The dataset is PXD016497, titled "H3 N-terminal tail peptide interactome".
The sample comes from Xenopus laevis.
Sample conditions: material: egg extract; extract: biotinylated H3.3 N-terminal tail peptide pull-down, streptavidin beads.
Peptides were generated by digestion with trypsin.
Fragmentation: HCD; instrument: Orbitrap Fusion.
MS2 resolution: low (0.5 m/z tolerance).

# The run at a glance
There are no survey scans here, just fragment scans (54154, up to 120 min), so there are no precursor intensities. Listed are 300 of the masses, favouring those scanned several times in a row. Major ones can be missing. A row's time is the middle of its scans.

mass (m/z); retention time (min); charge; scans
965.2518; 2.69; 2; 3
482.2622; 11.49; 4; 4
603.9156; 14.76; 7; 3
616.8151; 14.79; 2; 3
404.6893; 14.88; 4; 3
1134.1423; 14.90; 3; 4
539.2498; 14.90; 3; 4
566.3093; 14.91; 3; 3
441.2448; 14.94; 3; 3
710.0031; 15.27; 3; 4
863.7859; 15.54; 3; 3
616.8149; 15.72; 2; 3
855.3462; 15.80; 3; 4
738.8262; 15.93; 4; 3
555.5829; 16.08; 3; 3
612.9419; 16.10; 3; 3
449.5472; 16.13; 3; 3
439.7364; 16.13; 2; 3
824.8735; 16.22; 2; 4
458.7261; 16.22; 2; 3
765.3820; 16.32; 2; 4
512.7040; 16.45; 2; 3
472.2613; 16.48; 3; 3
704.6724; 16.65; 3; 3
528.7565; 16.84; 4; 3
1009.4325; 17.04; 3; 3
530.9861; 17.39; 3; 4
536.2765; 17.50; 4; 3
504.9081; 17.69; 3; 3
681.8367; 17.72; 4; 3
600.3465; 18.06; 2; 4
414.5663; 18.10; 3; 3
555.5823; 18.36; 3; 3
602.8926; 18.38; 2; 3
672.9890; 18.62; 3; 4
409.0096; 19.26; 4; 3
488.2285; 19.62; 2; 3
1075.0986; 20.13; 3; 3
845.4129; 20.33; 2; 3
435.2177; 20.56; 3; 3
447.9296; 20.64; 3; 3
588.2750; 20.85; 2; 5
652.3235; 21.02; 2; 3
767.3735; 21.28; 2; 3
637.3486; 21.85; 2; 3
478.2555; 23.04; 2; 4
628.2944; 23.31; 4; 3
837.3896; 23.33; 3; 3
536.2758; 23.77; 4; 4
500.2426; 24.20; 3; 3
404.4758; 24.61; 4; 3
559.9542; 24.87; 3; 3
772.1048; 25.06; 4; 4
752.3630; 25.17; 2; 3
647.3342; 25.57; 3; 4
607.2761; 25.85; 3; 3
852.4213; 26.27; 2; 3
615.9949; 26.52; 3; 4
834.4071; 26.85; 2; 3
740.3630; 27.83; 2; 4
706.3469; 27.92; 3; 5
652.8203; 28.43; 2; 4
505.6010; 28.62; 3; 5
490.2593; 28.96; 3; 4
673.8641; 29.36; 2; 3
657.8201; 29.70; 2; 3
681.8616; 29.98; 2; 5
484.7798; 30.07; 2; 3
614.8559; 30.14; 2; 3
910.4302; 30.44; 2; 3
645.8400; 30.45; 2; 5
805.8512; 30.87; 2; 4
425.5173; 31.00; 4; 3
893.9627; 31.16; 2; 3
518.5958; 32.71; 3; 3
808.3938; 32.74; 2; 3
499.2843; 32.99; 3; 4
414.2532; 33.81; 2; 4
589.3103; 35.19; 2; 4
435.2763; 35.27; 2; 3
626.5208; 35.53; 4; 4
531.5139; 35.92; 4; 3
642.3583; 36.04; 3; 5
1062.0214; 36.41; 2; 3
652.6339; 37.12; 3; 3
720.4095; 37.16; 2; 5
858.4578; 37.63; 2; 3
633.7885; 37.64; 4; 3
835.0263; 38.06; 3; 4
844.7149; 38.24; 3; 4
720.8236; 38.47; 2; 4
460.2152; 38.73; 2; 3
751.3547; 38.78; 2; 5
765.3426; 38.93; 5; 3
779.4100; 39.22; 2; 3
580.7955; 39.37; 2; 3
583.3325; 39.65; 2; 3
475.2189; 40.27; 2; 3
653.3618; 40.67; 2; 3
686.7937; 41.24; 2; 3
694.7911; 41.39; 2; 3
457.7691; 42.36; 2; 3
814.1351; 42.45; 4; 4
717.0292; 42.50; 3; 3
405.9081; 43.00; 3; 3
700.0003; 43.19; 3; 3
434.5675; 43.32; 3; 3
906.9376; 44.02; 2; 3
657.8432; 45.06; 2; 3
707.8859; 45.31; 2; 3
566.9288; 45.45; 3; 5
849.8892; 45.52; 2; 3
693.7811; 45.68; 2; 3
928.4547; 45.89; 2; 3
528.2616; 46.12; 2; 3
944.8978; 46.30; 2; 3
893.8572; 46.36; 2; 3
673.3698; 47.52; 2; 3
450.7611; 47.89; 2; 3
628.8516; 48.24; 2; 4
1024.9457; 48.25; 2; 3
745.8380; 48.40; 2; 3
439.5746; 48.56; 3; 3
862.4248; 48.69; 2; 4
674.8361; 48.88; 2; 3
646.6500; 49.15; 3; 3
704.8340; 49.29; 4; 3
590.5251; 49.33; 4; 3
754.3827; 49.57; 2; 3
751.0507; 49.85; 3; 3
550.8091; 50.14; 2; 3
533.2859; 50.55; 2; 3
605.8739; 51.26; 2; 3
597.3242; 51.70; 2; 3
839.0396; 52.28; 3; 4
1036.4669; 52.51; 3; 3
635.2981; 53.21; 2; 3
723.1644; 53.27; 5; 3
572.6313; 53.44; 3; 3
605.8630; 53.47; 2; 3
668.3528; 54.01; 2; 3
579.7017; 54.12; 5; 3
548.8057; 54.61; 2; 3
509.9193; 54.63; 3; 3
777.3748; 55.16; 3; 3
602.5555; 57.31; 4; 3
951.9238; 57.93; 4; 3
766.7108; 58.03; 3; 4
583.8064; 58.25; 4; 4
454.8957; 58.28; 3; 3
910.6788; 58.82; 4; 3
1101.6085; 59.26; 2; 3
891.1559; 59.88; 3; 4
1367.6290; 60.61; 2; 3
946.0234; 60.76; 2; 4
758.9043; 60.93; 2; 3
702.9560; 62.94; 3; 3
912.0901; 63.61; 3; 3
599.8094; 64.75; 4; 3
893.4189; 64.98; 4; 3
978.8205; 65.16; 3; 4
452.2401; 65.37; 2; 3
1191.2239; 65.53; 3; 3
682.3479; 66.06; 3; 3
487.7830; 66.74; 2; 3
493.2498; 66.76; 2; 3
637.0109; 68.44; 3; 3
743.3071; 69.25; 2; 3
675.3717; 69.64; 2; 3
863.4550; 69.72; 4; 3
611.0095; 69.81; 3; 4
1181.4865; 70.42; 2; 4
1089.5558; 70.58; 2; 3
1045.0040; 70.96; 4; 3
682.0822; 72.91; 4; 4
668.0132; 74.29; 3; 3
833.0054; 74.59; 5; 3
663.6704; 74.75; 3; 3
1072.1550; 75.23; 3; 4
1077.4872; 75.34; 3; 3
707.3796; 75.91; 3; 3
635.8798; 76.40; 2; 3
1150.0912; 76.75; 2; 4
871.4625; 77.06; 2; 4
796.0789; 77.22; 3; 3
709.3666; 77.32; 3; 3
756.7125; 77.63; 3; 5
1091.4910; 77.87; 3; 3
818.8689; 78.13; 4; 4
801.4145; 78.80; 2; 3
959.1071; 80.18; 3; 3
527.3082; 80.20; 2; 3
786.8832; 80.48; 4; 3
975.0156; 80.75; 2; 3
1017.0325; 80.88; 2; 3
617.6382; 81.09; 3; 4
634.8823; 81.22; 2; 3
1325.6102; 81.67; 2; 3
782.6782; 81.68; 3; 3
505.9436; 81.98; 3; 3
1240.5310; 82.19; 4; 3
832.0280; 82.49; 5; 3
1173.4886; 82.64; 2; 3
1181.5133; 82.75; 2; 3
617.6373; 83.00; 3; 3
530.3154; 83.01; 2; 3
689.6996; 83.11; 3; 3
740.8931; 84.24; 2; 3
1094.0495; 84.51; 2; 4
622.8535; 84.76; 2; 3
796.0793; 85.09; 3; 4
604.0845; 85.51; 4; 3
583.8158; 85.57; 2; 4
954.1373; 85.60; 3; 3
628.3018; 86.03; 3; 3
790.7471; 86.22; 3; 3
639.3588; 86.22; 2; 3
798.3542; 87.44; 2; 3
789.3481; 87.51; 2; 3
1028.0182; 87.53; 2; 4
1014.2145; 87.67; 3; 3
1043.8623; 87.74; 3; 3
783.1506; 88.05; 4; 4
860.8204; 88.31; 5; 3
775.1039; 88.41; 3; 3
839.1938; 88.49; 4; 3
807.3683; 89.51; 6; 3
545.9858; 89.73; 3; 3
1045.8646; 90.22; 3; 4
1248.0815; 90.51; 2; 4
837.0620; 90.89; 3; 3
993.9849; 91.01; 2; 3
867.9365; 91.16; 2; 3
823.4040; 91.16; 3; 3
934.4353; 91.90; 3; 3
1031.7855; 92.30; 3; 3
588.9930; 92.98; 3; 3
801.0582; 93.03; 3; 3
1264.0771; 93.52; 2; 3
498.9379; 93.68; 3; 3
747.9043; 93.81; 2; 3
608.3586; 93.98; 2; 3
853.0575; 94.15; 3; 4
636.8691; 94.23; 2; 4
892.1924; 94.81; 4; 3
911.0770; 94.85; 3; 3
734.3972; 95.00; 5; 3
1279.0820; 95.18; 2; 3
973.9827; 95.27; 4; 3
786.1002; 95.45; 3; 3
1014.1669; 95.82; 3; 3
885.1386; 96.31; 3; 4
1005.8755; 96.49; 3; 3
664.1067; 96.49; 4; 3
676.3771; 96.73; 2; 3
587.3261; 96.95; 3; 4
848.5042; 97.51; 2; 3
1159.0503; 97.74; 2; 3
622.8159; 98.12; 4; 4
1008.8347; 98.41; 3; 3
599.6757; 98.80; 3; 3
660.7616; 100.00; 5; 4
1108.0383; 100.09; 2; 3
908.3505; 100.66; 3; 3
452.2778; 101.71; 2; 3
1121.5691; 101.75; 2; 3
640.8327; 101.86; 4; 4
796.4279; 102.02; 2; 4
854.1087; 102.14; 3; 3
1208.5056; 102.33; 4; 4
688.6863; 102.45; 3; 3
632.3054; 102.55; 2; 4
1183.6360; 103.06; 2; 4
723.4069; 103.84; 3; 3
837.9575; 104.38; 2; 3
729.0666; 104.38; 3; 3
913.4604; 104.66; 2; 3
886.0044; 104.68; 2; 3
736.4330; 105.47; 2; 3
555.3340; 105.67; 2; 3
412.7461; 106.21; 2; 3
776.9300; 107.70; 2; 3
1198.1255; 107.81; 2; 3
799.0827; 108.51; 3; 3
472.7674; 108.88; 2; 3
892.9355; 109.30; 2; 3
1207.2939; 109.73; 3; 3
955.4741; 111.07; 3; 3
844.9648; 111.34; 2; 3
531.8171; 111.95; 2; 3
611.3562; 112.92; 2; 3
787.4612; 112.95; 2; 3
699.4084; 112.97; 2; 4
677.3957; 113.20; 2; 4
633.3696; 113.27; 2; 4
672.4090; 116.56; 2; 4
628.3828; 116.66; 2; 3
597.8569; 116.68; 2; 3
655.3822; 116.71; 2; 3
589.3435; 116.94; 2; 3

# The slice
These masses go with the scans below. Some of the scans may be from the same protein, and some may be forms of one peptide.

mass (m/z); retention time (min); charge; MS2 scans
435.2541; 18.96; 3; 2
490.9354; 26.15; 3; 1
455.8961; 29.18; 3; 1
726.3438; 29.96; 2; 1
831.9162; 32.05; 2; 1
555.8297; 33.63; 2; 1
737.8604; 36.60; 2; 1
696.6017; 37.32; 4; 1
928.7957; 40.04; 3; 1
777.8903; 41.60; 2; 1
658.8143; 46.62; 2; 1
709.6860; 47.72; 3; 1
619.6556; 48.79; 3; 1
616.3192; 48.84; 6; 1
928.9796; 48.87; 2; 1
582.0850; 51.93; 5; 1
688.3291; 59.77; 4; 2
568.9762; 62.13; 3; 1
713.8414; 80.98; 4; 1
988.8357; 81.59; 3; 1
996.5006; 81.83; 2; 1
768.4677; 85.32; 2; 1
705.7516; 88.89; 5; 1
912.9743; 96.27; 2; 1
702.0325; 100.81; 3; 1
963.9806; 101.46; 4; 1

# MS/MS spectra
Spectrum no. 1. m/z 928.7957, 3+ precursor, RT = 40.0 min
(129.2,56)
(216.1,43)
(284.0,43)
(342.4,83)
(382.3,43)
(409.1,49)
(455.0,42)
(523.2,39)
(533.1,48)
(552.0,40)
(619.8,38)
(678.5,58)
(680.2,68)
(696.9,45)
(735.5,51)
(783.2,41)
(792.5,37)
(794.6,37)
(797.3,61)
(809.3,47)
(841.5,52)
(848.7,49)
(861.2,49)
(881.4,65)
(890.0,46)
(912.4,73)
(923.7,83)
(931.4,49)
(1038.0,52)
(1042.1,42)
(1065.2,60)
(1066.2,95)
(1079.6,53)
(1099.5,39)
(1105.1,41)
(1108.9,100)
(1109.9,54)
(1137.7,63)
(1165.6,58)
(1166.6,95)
Matched peaks:
129.2  y1-H2O
284.0  y2
797.3  y7
841.5  b9
912.4  y8
1108.9  y20^2
1165.6  y21^2
Sequences that fit: {"LGNGLLSGEYSKPALEKDN[Deamidated]DTAPEHK": "85%", "other": "15%"}
Source protein: Ubiquitin carboxyl-terminal hydrolase (usp5.S, A0A8J0T4P2)

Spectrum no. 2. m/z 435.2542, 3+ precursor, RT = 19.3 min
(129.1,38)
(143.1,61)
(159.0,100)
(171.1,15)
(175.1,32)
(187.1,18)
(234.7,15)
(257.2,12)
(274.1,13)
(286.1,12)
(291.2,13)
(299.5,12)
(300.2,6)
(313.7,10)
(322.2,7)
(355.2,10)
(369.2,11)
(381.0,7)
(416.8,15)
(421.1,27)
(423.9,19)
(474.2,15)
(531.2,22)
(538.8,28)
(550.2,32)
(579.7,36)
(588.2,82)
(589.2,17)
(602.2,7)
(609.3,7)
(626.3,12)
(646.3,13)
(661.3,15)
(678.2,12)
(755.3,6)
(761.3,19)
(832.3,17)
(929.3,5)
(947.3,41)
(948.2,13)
Matched peaks:
175.1  y1
257.2  b4^2 or y2-NH3
274.1  y2
313.7  b5^2
369.2  b6-NH3^2 or b6-H2O^2
421.1  y3
538.8  y8^2
550.2  y4
588.2  y9^2
609.3  b5-NH3
626.3  b5
661.3  y5-NH3
678.2  y5
Sequences that fit: {"KVRELQEFVR": "99%"}
Source protein: MGC78939 protein (st13.S, Q6DEC8)

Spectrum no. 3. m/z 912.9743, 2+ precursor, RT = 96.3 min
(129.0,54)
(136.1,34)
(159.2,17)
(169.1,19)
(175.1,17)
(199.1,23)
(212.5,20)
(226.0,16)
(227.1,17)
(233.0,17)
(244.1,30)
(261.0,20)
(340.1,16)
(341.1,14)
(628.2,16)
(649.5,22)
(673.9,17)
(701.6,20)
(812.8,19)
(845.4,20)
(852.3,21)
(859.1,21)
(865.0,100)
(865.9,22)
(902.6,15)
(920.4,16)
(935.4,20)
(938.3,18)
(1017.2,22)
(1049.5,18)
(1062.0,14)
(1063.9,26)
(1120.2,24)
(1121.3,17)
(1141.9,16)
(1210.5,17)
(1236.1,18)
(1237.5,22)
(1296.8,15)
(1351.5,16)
Matched peaks: no assignments
Sequences that fit: unidentified

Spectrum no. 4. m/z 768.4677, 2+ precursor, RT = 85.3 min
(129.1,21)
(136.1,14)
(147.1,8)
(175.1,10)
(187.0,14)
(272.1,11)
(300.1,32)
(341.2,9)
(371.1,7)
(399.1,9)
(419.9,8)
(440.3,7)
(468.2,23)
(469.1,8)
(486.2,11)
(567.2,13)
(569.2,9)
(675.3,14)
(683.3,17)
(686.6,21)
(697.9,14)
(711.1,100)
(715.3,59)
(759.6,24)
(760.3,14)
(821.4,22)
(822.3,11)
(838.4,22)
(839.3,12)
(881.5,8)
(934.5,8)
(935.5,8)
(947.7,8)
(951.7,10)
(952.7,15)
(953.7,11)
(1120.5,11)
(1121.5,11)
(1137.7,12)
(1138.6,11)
Matched peaks:
175.1  y1
187.0  b2
272.1  y2 or a3
300.1  b3
399.1  b4
419.9  y7^2
468.2  b5-H2O
469.1  b5-H2O iso1
486.2  b5
567.2  b6-H2O
675.3  y12^2
711.1  y13^2
759.6  parent-H2O^2
821.4  y7-NH3
822.3  y7-NH3 iso1
838.4  y7
839.3  y7 iso1
934.5  y8-NH3
951.7  y8
1137.7  y10
Sequences that fit: {"DALVSVLPTIRVPR": "99%"}
Source protein: Ubiquitin carboxyl-terminal hydrolase (usp5.S, A0A8J0T4P2)

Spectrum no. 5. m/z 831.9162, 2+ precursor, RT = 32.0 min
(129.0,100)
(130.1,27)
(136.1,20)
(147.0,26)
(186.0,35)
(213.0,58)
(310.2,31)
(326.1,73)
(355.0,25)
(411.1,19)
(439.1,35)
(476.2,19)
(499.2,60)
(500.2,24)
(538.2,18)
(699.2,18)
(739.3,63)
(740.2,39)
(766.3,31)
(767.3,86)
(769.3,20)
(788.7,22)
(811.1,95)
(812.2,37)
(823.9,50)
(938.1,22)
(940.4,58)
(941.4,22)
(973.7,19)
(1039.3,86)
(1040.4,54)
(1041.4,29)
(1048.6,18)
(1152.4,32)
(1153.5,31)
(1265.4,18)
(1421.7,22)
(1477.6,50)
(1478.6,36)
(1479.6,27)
Matched peaks:
129.0  y1-H2O
136.1  imm(Y)
147.0  y1
186.0  b2
310.2  y2
439.1  y3
739.3  y12^2
940.4  y7
941.4  y7 iso1
1039.3  y8
1040.4  y8 iso1
1152.4  y9
1265.4  y10
1477.6  y12
1478.6  y12 iso1
Sequences that fit: {"GKPDIIVQEDEEYK": "99%"}
Source protein: Acetyl-CoA acetyltransferase A, mitochondrial (acat1-a, Q6NU46) (or a close relative)

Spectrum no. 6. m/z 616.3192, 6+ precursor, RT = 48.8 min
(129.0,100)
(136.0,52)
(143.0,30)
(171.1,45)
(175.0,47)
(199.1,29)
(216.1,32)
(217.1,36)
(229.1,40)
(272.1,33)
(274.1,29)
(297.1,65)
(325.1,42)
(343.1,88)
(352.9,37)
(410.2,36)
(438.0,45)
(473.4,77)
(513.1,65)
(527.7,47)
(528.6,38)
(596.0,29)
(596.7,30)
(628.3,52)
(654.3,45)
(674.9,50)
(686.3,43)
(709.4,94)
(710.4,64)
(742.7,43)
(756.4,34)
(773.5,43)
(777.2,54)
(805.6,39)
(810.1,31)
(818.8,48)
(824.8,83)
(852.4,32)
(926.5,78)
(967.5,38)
Matched peaks:
136.0  imm(Y)
143.0  a2
171.1  b2
175.0  y1
272.1  y2
325.1  y3-H2O or b4-NH3
343.1  y3
513.1  y5
596.7  y11^2
628.3  y6
756.4  y7
824.8  y23^3
926.5  y9
967.5  y18^2
Sequences that fit: {"LGNGLLSGEYSKPALEKDNDTAPEHKGLQDGIAPR via the M+2 peak": "85%", "other": "15%"}
Source protein: Ubiquitin carboxyl-terminal hydrolase (usp5.S, A0A8J0T4P2)

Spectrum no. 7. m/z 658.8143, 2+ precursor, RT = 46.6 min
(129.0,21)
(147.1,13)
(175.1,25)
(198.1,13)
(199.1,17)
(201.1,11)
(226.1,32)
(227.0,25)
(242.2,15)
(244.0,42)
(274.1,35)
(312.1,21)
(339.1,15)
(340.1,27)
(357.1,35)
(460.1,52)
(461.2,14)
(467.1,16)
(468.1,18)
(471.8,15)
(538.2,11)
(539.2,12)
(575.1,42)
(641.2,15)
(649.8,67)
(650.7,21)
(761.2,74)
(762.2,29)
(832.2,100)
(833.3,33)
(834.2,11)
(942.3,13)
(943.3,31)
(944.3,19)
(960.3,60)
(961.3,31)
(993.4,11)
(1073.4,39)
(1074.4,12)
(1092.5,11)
Matched peaks:
175.1  y1
226.1  b2-H2O
244.0  b2
274.1  y2
339.1  b3-H2O
340.1  b3-NH3
357.1  b3
460.1  y4
461.2  y4 iso1
467.1  b4-H2O
468.1  b4-NH3
471.8  y8-H2O^2
538.2  b5-H2O
539.2  b5-NH3
575.1  y5
649.8  parent-H2O^2
761.2  y6
762.2  y6 iso1
832.2  y7
833.3  y7 iso1
942.3  y8-H2O
943.3  y8-NH3
944.3  y8-NH3 iso1
960.3  y8
961.3  y8 iso1
1073.4  y9
1074.4  y9 iso1
Sequences that fit: {"QDIQAWDGEVR": "99%"}
Source protein: Ubiquitin carboxyl-terminal hydrolase (usp5.S, A0A8J0T4P2)

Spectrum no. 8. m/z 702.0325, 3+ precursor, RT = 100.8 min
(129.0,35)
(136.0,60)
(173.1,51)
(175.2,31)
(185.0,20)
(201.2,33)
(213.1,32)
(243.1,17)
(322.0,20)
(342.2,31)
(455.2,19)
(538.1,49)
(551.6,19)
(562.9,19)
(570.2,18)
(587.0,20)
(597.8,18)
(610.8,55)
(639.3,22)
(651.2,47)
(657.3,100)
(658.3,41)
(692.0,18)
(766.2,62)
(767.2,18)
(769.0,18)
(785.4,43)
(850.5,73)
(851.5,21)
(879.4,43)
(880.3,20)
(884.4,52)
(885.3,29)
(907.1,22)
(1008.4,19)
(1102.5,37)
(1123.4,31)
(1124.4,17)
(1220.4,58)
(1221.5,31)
Matched peaks:
175.2  y1
322.0  y2
538.1  y4
610.8  y10^2
639.3  b6-NH3
651.2  y5
766.2  y6
767.2  y6 iso1
785.4  b7
879.4  y7
880.3  y7 iso1
884.4  b8
885.3  b8 iso1
1008.4  y8
1123.4  y9
1124.4  y9 iso1
1220.4  y10
1221.5  y10 iso1
Sequences that fit: {"KLDVSIEVPDELDLSEFR": "99%"}
Source protein: Ubiquitin carboxyl-terminal hydrolase (usp5.S, A0A8J0T4P2)

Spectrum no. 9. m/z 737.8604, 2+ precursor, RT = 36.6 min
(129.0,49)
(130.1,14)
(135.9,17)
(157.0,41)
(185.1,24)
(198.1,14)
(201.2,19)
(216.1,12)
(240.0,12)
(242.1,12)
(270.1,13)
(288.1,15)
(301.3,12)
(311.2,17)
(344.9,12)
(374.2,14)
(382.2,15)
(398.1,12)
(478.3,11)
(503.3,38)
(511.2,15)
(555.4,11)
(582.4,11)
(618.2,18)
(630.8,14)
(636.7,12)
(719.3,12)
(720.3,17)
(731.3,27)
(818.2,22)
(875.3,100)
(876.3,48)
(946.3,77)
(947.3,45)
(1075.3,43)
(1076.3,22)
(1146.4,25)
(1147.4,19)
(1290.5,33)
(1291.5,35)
Matched peaks:
157.0  a2 or y1-H2O
185.1  b2
242.1  b3
311.2  b4-H2O
374.2  y4
382.2  b5-H2O
503.3  y5
511.2  b6-H2O
618.2  y6
636.7  y14-H2O^2
731.3  y7
818.2  y8
875.3  y9
876.3  y9 iso1
946.3  y10
947.3  y10 iso1
1075.3  y11
1076.3  y11 iso1
1146.4  y12
1147.4  y12 iso1
1290.5  y14
Sequences that fit: {"ALGSAEAGSLDEAAGR": "99%"}
Source protein: Tubulin-specific chaperone C (tbcc.L, A0A1L8G690)

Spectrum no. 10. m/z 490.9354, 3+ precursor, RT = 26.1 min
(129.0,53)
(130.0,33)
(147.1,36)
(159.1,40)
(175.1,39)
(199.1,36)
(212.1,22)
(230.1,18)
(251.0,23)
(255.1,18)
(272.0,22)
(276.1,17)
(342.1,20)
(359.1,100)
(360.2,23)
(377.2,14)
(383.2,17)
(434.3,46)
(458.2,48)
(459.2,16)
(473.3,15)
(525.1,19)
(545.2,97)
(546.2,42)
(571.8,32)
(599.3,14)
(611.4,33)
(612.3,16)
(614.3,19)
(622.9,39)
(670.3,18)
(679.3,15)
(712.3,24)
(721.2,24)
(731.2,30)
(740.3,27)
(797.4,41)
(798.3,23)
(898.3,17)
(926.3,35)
Matched peaks:
175.1  y1
199.1  a2
255.1  y2-NH3
272.0  y2
342.1  y3-NH3
359.1  y3
360.2  y3 iso1
383.2  b3
458.2  y4
459.2  y4 iso1
545.2  y5
546.2  y5 iso1
611.4  b5
612.3  b5 iso1
622.9  y11^2
670.3  y12-H2O^2
679.3  y12^2
731.2  y7
740.3  b6
797.4  b7
798.3  b7 iso1
926.3  b8
Sequences that fit: {"LIRVEEGESVSPR": "99%"}
Source protein: Nuclear pore complex protein Nup160 (XELAEV_18021930mg, A0A974HN51)

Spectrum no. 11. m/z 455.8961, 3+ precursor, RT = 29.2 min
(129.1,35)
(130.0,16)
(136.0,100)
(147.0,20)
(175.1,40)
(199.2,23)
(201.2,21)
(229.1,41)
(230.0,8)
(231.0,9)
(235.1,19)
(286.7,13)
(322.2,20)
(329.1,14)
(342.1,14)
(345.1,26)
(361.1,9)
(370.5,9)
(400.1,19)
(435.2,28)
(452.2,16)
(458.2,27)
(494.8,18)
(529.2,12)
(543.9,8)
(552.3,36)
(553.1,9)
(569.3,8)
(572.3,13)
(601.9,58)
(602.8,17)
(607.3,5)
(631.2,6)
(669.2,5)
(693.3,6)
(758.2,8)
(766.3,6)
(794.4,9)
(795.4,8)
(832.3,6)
Matched peaks:
136.0  imm(Y)
175.1  y1
235.1  a2
286.7  y4^2
322.2  y2
435.2  y3
494.8  y7^2
552.3  y8^2
572.3  y4
601.9  y9^2
794.4  b6
832.3  y6
Sequences that fit: {"YVDRMEHIFR": "99%"}
Source protein: Ubiquitin carboxyl-terminal hydrolase (usp5.S, A0A8J0T4P2)

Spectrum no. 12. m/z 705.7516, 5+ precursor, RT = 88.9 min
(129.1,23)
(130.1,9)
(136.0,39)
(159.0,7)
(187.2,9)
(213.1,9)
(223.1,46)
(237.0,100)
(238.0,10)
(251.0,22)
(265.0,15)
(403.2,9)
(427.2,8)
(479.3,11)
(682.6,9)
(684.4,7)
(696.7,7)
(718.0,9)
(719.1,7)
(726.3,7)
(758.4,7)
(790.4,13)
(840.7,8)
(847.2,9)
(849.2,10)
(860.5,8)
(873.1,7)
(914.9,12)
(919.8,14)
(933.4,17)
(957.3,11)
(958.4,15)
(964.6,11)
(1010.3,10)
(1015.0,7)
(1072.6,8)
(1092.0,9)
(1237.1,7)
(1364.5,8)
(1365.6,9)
Matched peaks:
129.1  y1-H2O
136.0  imm(Y)
159.0  imm(W)
237.0  a2
265.0  b2
684.4  y6
726.3  y12^2
790.4  y13^2
847.2  y7
914.9  y15^2
958.4  y8-H2O
1364.5  y11
Sequences that fit: {"TYSYLTPDLWKETVFTKSPYQEYTDHLAK": "90%"}
Source protein: a variant or close relative of Small ribosomal subunit protein uS5 (rps2.L, Q7T0R9)

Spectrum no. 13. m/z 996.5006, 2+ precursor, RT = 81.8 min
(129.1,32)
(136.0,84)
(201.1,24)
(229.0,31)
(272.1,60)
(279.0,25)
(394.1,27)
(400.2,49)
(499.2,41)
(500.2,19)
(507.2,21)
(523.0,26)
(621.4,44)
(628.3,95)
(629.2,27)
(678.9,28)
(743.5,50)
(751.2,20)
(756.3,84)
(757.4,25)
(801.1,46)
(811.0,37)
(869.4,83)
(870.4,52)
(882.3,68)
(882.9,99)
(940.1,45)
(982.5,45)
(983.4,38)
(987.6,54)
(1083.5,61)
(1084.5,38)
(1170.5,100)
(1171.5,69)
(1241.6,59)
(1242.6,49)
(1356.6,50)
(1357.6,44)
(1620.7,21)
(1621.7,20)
Matched peaks:
136.0  imm(Y)
201.1  a2
229.0  b2
272.1  y2
400.2  y3
499.2  y4
507.2  b4
621.4  y11^2
628.3  y5
629.2  y5 iso1
678.9  y12^2
743.5  y13^2
751.2  b6
756.3  y6
757.4  y6 iso1
801.1  y14^2
869.4  y7
870.4  y7 iso1
882.9  y15^2
940.1  y16^2
982.5  y8
987.6  parent-H2O^2
1083.5  y9
1084.5  y9 iso1
1170.5  y10
1171.5  y10 iso1
1241.6  y11
1242.6  y11 iso1
1356.6  y12
1357.6  y12 iso1
Sequences that fit: {"LDYDEDASTLLKEVQPR": "99%"}
Source protein: MGC78939 protein (st13.S, Q6DEC8)

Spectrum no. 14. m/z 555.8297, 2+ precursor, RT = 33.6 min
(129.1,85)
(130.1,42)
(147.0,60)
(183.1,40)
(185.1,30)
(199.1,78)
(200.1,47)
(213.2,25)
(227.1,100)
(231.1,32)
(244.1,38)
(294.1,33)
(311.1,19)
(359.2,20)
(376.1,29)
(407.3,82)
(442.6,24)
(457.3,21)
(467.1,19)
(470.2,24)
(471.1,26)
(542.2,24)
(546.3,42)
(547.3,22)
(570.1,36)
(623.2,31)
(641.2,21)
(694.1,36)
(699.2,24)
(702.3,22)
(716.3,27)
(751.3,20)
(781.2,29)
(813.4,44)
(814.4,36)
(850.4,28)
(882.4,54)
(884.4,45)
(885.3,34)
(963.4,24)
Matched peaks:
129.1  y1-H2O
147.0  y1
199.1  a2
227.1  b2
244.1  y2
407.3  y8^2
442.6  y9^2
471.1  y4
542.2  y5
716.3  y7
751.3  b8-NH3
813.4  y8
850.4  b9-NH3
884.4  y9
Sequences that fit: {"LIAPSSAQVPK": "99%"}
Source protein: Uncharacterized protein (XELAEV_18038680mg, A0A974C7A6)

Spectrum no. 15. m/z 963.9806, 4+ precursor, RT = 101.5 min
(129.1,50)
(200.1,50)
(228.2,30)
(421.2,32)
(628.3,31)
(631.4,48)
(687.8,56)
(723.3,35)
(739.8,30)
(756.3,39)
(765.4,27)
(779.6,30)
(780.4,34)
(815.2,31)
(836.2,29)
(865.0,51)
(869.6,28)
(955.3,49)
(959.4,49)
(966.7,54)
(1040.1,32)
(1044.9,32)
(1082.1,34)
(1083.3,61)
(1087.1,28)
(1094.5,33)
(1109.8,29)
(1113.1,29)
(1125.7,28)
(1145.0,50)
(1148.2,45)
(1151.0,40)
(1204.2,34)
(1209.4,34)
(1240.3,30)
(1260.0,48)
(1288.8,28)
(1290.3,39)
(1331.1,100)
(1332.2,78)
Matched peaks:
421.2  b4
628.3  y5
631.4  b11^2
687.8  b12^2
723.3  b13^2
756.3  y6
765.4  y20^3
869.6  y7
959.4  parent-H2O^4
1044.9  b19^2
1204.2  y21^2
1209.4  y32^3
Sequences that fit: {"LLGHWEDSAHDLAIACKLDYDEDASTLLKEVQPR via the M+1 peak": "90%"}
Source protein: MGC78939 protein (st13.S, Q6DEC8)

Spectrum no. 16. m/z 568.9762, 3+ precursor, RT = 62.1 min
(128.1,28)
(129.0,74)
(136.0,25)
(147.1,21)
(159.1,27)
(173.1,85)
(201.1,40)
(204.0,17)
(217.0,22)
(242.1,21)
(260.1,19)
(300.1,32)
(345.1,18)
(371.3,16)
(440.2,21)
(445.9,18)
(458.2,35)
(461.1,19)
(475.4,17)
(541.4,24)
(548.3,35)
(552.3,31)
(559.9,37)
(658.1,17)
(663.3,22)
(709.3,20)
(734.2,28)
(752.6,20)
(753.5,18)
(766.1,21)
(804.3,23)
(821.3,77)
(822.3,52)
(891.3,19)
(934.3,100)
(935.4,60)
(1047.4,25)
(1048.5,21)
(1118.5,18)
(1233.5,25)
Matched peaks:
129.0  y1-H2O
147.1  y1
173.1  a2
201.1  b2
260.1  a3
461.1  y4
548.3  y5
559.9  y11^2
658.1  b7 or b14^2
663.3  y6
709.3  y14^2
734.2  y7
752.6  y15^2
804.3  y8-NH3
821.3  y8
822.3  y8 iso1
934.3  y9
935.4  y9 iso1
1047.4  y10
1048.5  y10 iso1
1118.5  y11
1233.5  y12
Sequences that fit: {"VTSAIDAILSADSASRK": "99%"}
Source protein: Ubiquitin carboxyl-terminal hydrolase (usp5.S, A0A8J0T4P2)

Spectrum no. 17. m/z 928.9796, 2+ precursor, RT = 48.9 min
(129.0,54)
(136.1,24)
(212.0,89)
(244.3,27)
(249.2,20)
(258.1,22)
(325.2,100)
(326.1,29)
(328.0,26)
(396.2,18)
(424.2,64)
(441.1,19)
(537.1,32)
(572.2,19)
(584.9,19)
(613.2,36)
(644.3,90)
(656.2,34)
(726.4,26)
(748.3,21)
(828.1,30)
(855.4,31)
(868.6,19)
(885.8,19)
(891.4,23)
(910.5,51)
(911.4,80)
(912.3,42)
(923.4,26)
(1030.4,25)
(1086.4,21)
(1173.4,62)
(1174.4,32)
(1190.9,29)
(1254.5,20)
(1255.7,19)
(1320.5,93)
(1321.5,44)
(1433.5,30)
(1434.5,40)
Matched peaks:
129.0  y1-H2O
212.0  b2
258.1  y2-NH3
325.2  b3
396.2  a4
424.2  b4
537.1  b5
572.2  y5-H2O
656.2  a6
748.3  b14^2
828.1  b8
855.4  y7
1086.4  y10
1173.4  y11
1174.4  y11 iso1
1320.5  y12
1321.5  y12 iso1
1433.5  y13
Sequences that fit: {"PNIVLFSGSSHQDLSQK": "99%"}
Source protein: Ribose-phosphate pyrophosphokinase 2 (prps2, Q7ZXC9)

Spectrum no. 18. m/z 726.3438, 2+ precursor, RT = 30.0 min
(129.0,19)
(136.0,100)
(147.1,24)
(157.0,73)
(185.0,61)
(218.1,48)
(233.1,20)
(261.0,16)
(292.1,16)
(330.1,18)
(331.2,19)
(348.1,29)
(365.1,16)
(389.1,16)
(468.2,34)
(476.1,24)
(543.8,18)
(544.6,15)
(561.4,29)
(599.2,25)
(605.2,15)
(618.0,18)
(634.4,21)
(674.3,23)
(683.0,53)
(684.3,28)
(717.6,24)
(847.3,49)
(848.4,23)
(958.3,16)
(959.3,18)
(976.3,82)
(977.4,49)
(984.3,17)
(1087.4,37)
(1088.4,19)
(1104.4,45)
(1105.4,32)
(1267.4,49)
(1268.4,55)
Matched peaks:
129.0  y1-H2O
136.0  imm(Y)
147.1  y1
157.0  a2
185.0  b2
218.1  y2
330.1  b3-H2O
331.2  y3
348.1  b3
468.2  y4
476.1  b4
543.8  y9-H2O^2
561.4  b9^2
605.2  b5
618.0  b10^2
634.4  y10^2
683.0  y11^2
684.3  y6
847.3  y7
848.4  y7 iso1
958.3  y8-H2O
959.3  y8-NH3
976.3  y8
977.4  y8 iso1
984.3  b8
1087.4  y9-NH3
1088.4  y9-NH3 iso1
1104.4  y9
1105.4  y9 iso1
1267.4  y10
Sequences that fit: {"SPYQEYTDHLAK": "99%"}
Source protein: Small ribosomal subunit protein uS5 (rps2.L, Q7T0R9)

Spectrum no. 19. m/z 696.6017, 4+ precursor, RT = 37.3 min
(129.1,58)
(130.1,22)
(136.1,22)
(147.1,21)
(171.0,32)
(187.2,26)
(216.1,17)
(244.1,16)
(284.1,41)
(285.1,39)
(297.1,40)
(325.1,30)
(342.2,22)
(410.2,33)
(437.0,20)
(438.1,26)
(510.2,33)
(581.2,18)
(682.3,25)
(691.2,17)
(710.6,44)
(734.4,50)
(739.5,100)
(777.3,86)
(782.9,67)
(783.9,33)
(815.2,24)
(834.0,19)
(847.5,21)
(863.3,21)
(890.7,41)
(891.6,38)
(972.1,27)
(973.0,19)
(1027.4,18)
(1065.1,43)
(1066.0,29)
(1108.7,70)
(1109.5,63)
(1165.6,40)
Matched peaks:
129.1  y1-H2O
136.1  imm(Y)
147.1  y1
171.0  b2
284.1  y2
325.1  b4-NH3
342.2  b4
438.1  b5-NH3
510.2  y4
581.2  y5
682.3  y6
691.2  y18^3
710.6  y19^3
734.4  y13^2
739.5  y20^3
777.3  y21^3
782.9  y14^2
815.2  b16^2 or y22^3
834.0  b24^3 or y23^3
890.7  y16^2 or y25^3
972.1  y17^2
1027.4  y18-H2O^2
1065.1  y19^2
1108.7  y20^2
Sequences that fit: {"LGNGLLSGEYSKPALEKDNDTAPEHK": "99%"}
Source protein: Ubiquitin carboxyl-terminal hydrolase (usp5.S, A0A8J0T4P2)

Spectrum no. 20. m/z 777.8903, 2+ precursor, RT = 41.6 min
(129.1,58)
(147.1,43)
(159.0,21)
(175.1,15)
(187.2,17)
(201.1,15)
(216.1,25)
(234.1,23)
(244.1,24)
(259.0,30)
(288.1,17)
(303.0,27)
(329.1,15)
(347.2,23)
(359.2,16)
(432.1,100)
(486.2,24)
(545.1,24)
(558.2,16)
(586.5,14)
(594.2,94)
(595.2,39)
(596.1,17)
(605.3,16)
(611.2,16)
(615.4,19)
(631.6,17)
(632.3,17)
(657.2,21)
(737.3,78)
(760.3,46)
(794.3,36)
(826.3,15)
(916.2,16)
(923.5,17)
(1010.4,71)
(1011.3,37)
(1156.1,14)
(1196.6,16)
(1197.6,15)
Matched peaks:
159.0  b2
175.1  y1
329.1  y3
359.2  b4
545.1  b6
594.2  y6
595.2  y6 iso1
632.3  b7
794.3  y8
923.5  y9
1010.4  y10
1011.3  y10 iso1
1196.6  y12
1197.6  y12 iso1
Sequences that fit: {"SAAESVSESLPPAGPR": "95%"}
Source protein: a variant or close relative of Ubiquitin carboxyl-terminal hydrolase (usp5.S, A0A8J0T4P2)

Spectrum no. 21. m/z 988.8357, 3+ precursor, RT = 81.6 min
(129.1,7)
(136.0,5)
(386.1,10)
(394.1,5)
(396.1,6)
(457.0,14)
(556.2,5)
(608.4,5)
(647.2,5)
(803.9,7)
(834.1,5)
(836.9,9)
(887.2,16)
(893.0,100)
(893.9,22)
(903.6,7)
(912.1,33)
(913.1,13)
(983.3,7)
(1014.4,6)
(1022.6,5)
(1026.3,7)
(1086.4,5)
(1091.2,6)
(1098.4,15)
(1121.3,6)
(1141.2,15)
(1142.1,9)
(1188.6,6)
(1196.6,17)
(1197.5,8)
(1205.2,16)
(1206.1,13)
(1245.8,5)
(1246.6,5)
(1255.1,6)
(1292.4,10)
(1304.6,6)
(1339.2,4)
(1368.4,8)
Matched peaks:
386.1  b3
457.0  b4
556.2  b5
608.4  y16^3
803.9  y21^3
836.9  y22^3
887.2  y24-NH3^3 or y24-H2O^3
893.0  y24^3
912.1  y16^2
1026.3  y18^2
1141.2  y20^2
1205.2  y21^2
1245.8  y22-H2O^2
1255.1  y22^2
1339.2  y24^2
Sequences that fit: {"[Acetyl]-MDPAVQTELDGESLSQPGRLPERLQR": "90%"}
Source protein: Tubulin-specific chaperone C (tbcc.L, A0A1L8G690)

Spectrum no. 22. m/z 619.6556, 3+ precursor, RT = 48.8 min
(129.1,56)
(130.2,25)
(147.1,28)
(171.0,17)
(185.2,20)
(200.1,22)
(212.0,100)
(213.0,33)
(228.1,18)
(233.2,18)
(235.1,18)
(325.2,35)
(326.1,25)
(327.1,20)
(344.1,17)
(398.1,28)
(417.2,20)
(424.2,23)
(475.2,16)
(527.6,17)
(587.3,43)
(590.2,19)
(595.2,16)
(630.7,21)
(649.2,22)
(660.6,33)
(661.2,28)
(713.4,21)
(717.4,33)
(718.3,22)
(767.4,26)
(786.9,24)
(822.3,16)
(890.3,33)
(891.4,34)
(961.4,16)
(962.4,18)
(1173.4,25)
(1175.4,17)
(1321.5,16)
Same neutral mass as scan 17, in a different charge state and at about the same time. Shared peaks include scan 17's b2, b3, b4 and y11.
Matched peaks:
129.1  y1-H2O
147.1  y1
212.0  b2
325.2  b3
344.1  y3-H2O or y9^3
424.2  b4
475.2  y4
587.3  y11^2
590.2  y5
660.6  y12^2
717.4  y13^2
718.3  y6
1173.4  y11
Sequences that fit: {"PNIVLFSGSSHQDLSQK": "99%"}
Source protein: Ribose-phosphate pyrophosphokinase 2 (prps2, Q7ZXC9)

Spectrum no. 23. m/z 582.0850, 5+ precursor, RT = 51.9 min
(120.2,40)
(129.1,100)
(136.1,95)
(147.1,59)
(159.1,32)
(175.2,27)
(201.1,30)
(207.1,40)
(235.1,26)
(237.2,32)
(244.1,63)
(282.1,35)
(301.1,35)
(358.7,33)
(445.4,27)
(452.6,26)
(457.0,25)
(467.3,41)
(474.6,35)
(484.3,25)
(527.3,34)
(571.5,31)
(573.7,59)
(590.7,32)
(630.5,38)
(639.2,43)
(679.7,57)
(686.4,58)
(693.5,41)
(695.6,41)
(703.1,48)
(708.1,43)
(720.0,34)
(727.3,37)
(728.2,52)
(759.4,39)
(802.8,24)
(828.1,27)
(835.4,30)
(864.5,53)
Matched peaks:
120.2  imm(F)
129.1  a1 or y1-H2O
136.1  imm(Y)
147.1  y1
467.3  b3
527.3  y5
639.2  b5
695.6  b13^2 or y12^2
759.4  y13^2 or b14^2
828.1  b15^2
Sequences that fit: {"RYFDGSGGNNHALQHYQETGFPLAVK": "90%"}
Source protein: Ubiquitin carboxyl-terminal hydrolase (usp5.S, A0A8J0T4P2)

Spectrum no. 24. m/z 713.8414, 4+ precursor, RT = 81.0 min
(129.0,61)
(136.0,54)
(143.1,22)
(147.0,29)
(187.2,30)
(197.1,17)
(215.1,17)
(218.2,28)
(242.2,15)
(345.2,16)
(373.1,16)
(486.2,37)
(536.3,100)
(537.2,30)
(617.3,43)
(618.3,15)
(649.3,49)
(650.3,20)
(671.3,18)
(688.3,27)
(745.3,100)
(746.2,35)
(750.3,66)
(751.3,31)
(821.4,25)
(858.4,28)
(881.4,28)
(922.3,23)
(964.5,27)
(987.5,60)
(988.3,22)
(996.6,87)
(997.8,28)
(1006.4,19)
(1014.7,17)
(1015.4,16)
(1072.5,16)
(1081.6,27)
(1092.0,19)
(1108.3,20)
Matched peaks: no assignments
Sequences that fit: not identified

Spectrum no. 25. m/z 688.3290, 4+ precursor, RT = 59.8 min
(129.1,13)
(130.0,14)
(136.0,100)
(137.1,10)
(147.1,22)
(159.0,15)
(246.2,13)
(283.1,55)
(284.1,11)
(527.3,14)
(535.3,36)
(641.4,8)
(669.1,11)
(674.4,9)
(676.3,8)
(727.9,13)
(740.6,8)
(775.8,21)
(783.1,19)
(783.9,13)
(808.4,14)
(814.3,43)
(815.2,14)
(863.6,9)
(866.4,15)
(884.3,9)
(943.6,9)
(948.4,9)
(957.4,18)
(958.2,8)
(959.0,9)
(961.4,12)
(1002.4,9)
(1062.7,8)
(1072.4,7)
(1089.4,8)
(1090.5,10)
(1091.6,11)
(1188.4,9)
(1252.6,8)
Matched peaks:
129.1  y1-H2O
130.0  y1-NH3
136.0  imm(Y)
147.1  y1
159.0  y3^2
246.2  y2
283.1  a2
527.3  y5
674.4  y6
727.9  y20^3
740.6  b14-H2O^2
775.8  y22^3
814.3  y23^3
884.3  a9
943.6  y9-H2O
961.4  y9
1062.7  y19^2
1072.4  y10-NH3
1089.4  y10
1252.6  y11
Sequences that fit: {"YFDGSGGNNHALQHYQETGFPLAVK": "99%"}
Source protein: Ubiquitin carboxyl-terminal hydrolase (usp5.S, A0A8J0T4P2)

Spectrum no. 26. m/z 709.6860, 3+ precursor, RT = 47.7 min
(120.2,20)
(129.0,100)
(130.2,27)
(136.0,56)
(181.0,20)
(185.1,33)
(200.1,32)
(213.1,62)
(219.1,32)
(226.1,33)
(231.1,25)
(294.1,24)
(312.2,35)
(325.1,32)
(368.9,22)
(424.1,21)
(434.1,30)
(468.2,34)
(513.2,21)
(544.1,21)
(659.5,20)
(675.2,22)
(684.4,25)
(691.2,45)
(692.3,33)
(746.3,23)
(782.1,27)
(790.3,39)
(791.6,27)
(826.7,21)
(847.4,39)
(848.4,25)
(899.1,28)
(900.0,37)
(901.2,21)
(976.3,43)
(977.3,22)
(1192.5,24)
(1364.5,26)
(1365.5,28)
Compared with scan 18, the neutral mass is about 675.36 Da heavier. Shared peaks include that scan's y4, y6, y7 and y8. Moved by the same mass, divided by the ion's charge: scan 18's b9^2 to 899.1 (b15^2 here).
Matched peaks:
120.2  imm(F)
129.0  y1-H2O
136.0  imm(Y)
200.1  y2-H2O
213.1  b2-H2O
231.1  b2
368.9  y9^3
424.1  y7^2
468.2  y4
544.1  y9-NH3^2 or y9-H2O^2
684.4  y6
746.3  b7-NH3
790.3  y13^2
847.4  y7
848.4  y7 iso1
899.1  b15^2
976.3  y8
977.3  y8 iso1
1364.5  y11
1365.5  y11 iso1
Sequences that fit: {"ETVFAKSPYQEYTDHLAK": "90%"}
Source protein: Small ribosomal subunit protein uS5 (rps2.L, Q7T0R9)

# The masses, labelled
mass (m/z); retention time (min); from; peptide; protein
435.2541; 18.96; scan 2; KVRELQEFVR; st13.S
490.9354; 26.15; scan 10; LIRVEEGESVSPR; Nuclear pore complex protein Nup160 (A0A974HN51)
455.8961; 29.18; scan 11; YVDRMEHIFR; usp5.S
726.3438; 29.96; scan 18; SPYQEYTDHLAK; rps2.L
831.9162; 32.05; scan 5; GKPDIIVQEDEEYK; acat1-a (or a close relative)
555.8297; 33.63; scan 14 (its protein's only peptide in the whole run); LIAPSSAQVPK; Uncharacterized protein (A0A974C7A6) (rests on one peptide)
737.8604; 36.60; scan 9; ALGSAEAGSLDEAAGR; tbcc.L
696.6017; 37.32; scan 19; LGNGLLSGEYSKPALEKDNDTAPEHK; usp5.S
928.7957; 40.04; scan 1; LGNGLLSGEYSKPALEKDN[Deamidated]DTAPEHK; usp5.S
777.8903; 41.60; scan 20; SAAESVSESLPPAGPR; a variant or close relative of usp5.S
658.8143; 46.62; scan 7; QDIQAWDGEVR; usp5.S
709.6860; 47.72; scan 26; ETVFAKSPYQEYTDHLAK; rps2.L
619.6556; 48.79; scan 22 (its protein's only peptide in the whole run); PNIVLFSGSSHQDLSQK; prps2 (rests on one peptide)
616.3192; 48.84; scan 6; LGNGLLSGEYSKPALEKDNDTAPEHKGLQDGIAPR via the M+2 peak; usp5.S
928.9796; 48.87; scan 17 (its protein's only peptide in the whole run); PNIVLFSGSSHQDLSQK; prps2 (rests on one peptide)
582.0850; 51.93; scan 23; RYFDGSGGNNHALQHYQETGFPLAVK; usp5.S
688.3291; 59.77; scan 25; YFDGSGGNNHALQHYQETGFPLAVK; usp5.S
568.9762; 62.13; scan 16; VTSAIDAILSADSASRK; usp5.S
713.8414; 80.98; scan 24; unknown; -
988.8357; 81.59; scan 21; [Acetyl]-MDPAVQTELDGESLSQPGRLPERLQR; tbcc.L
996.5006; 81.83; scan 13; LDYDEDASTLLKEVQPR; st13.S
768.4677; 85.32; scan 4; DALVSVLPTIRVPR; usp5.S
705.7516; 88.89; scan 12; TYSYLTPDLWKETVFTKSPYQEYTDHLAK; a variant or close relative of rps2.L
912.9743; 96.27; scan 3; unknown; -
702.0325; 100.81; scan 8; KLDVSIEVPDELDLSEFR; usp5.S
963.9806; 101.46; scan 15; LLGHWEDSAHDLAIACKLDYDEDASTLLKEVQPR via the M+1 peak; st13.S

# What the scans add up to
- Scans 1, 4, 6, 7, 8, 11, 16, 19, 20, 23 and 25: 10 peptides of Ubiquitin carboxyl-terminal hydrolase (usp5.S, A0A8J0T4P2) or of its close relatives.
- Scans 2, 13 and 15: 3 peptides of MGC78939 protein (st13.S, Q6DEC8). These scans cover residues 5-14 and 192-225 of its 379 residues.
- Scans 9 and 21: 2 peptides of Tubulin-specific chaperone C (tbcc.L, A0A1L8G690). These scans cover residues 1-26 and 69-84 of its 327 residues.
- Scans 12, 18 and 26: 3 peptides of Small ribosomal subunit protein uS5 (rps2.L, Q7T0R9) or of its close relatives.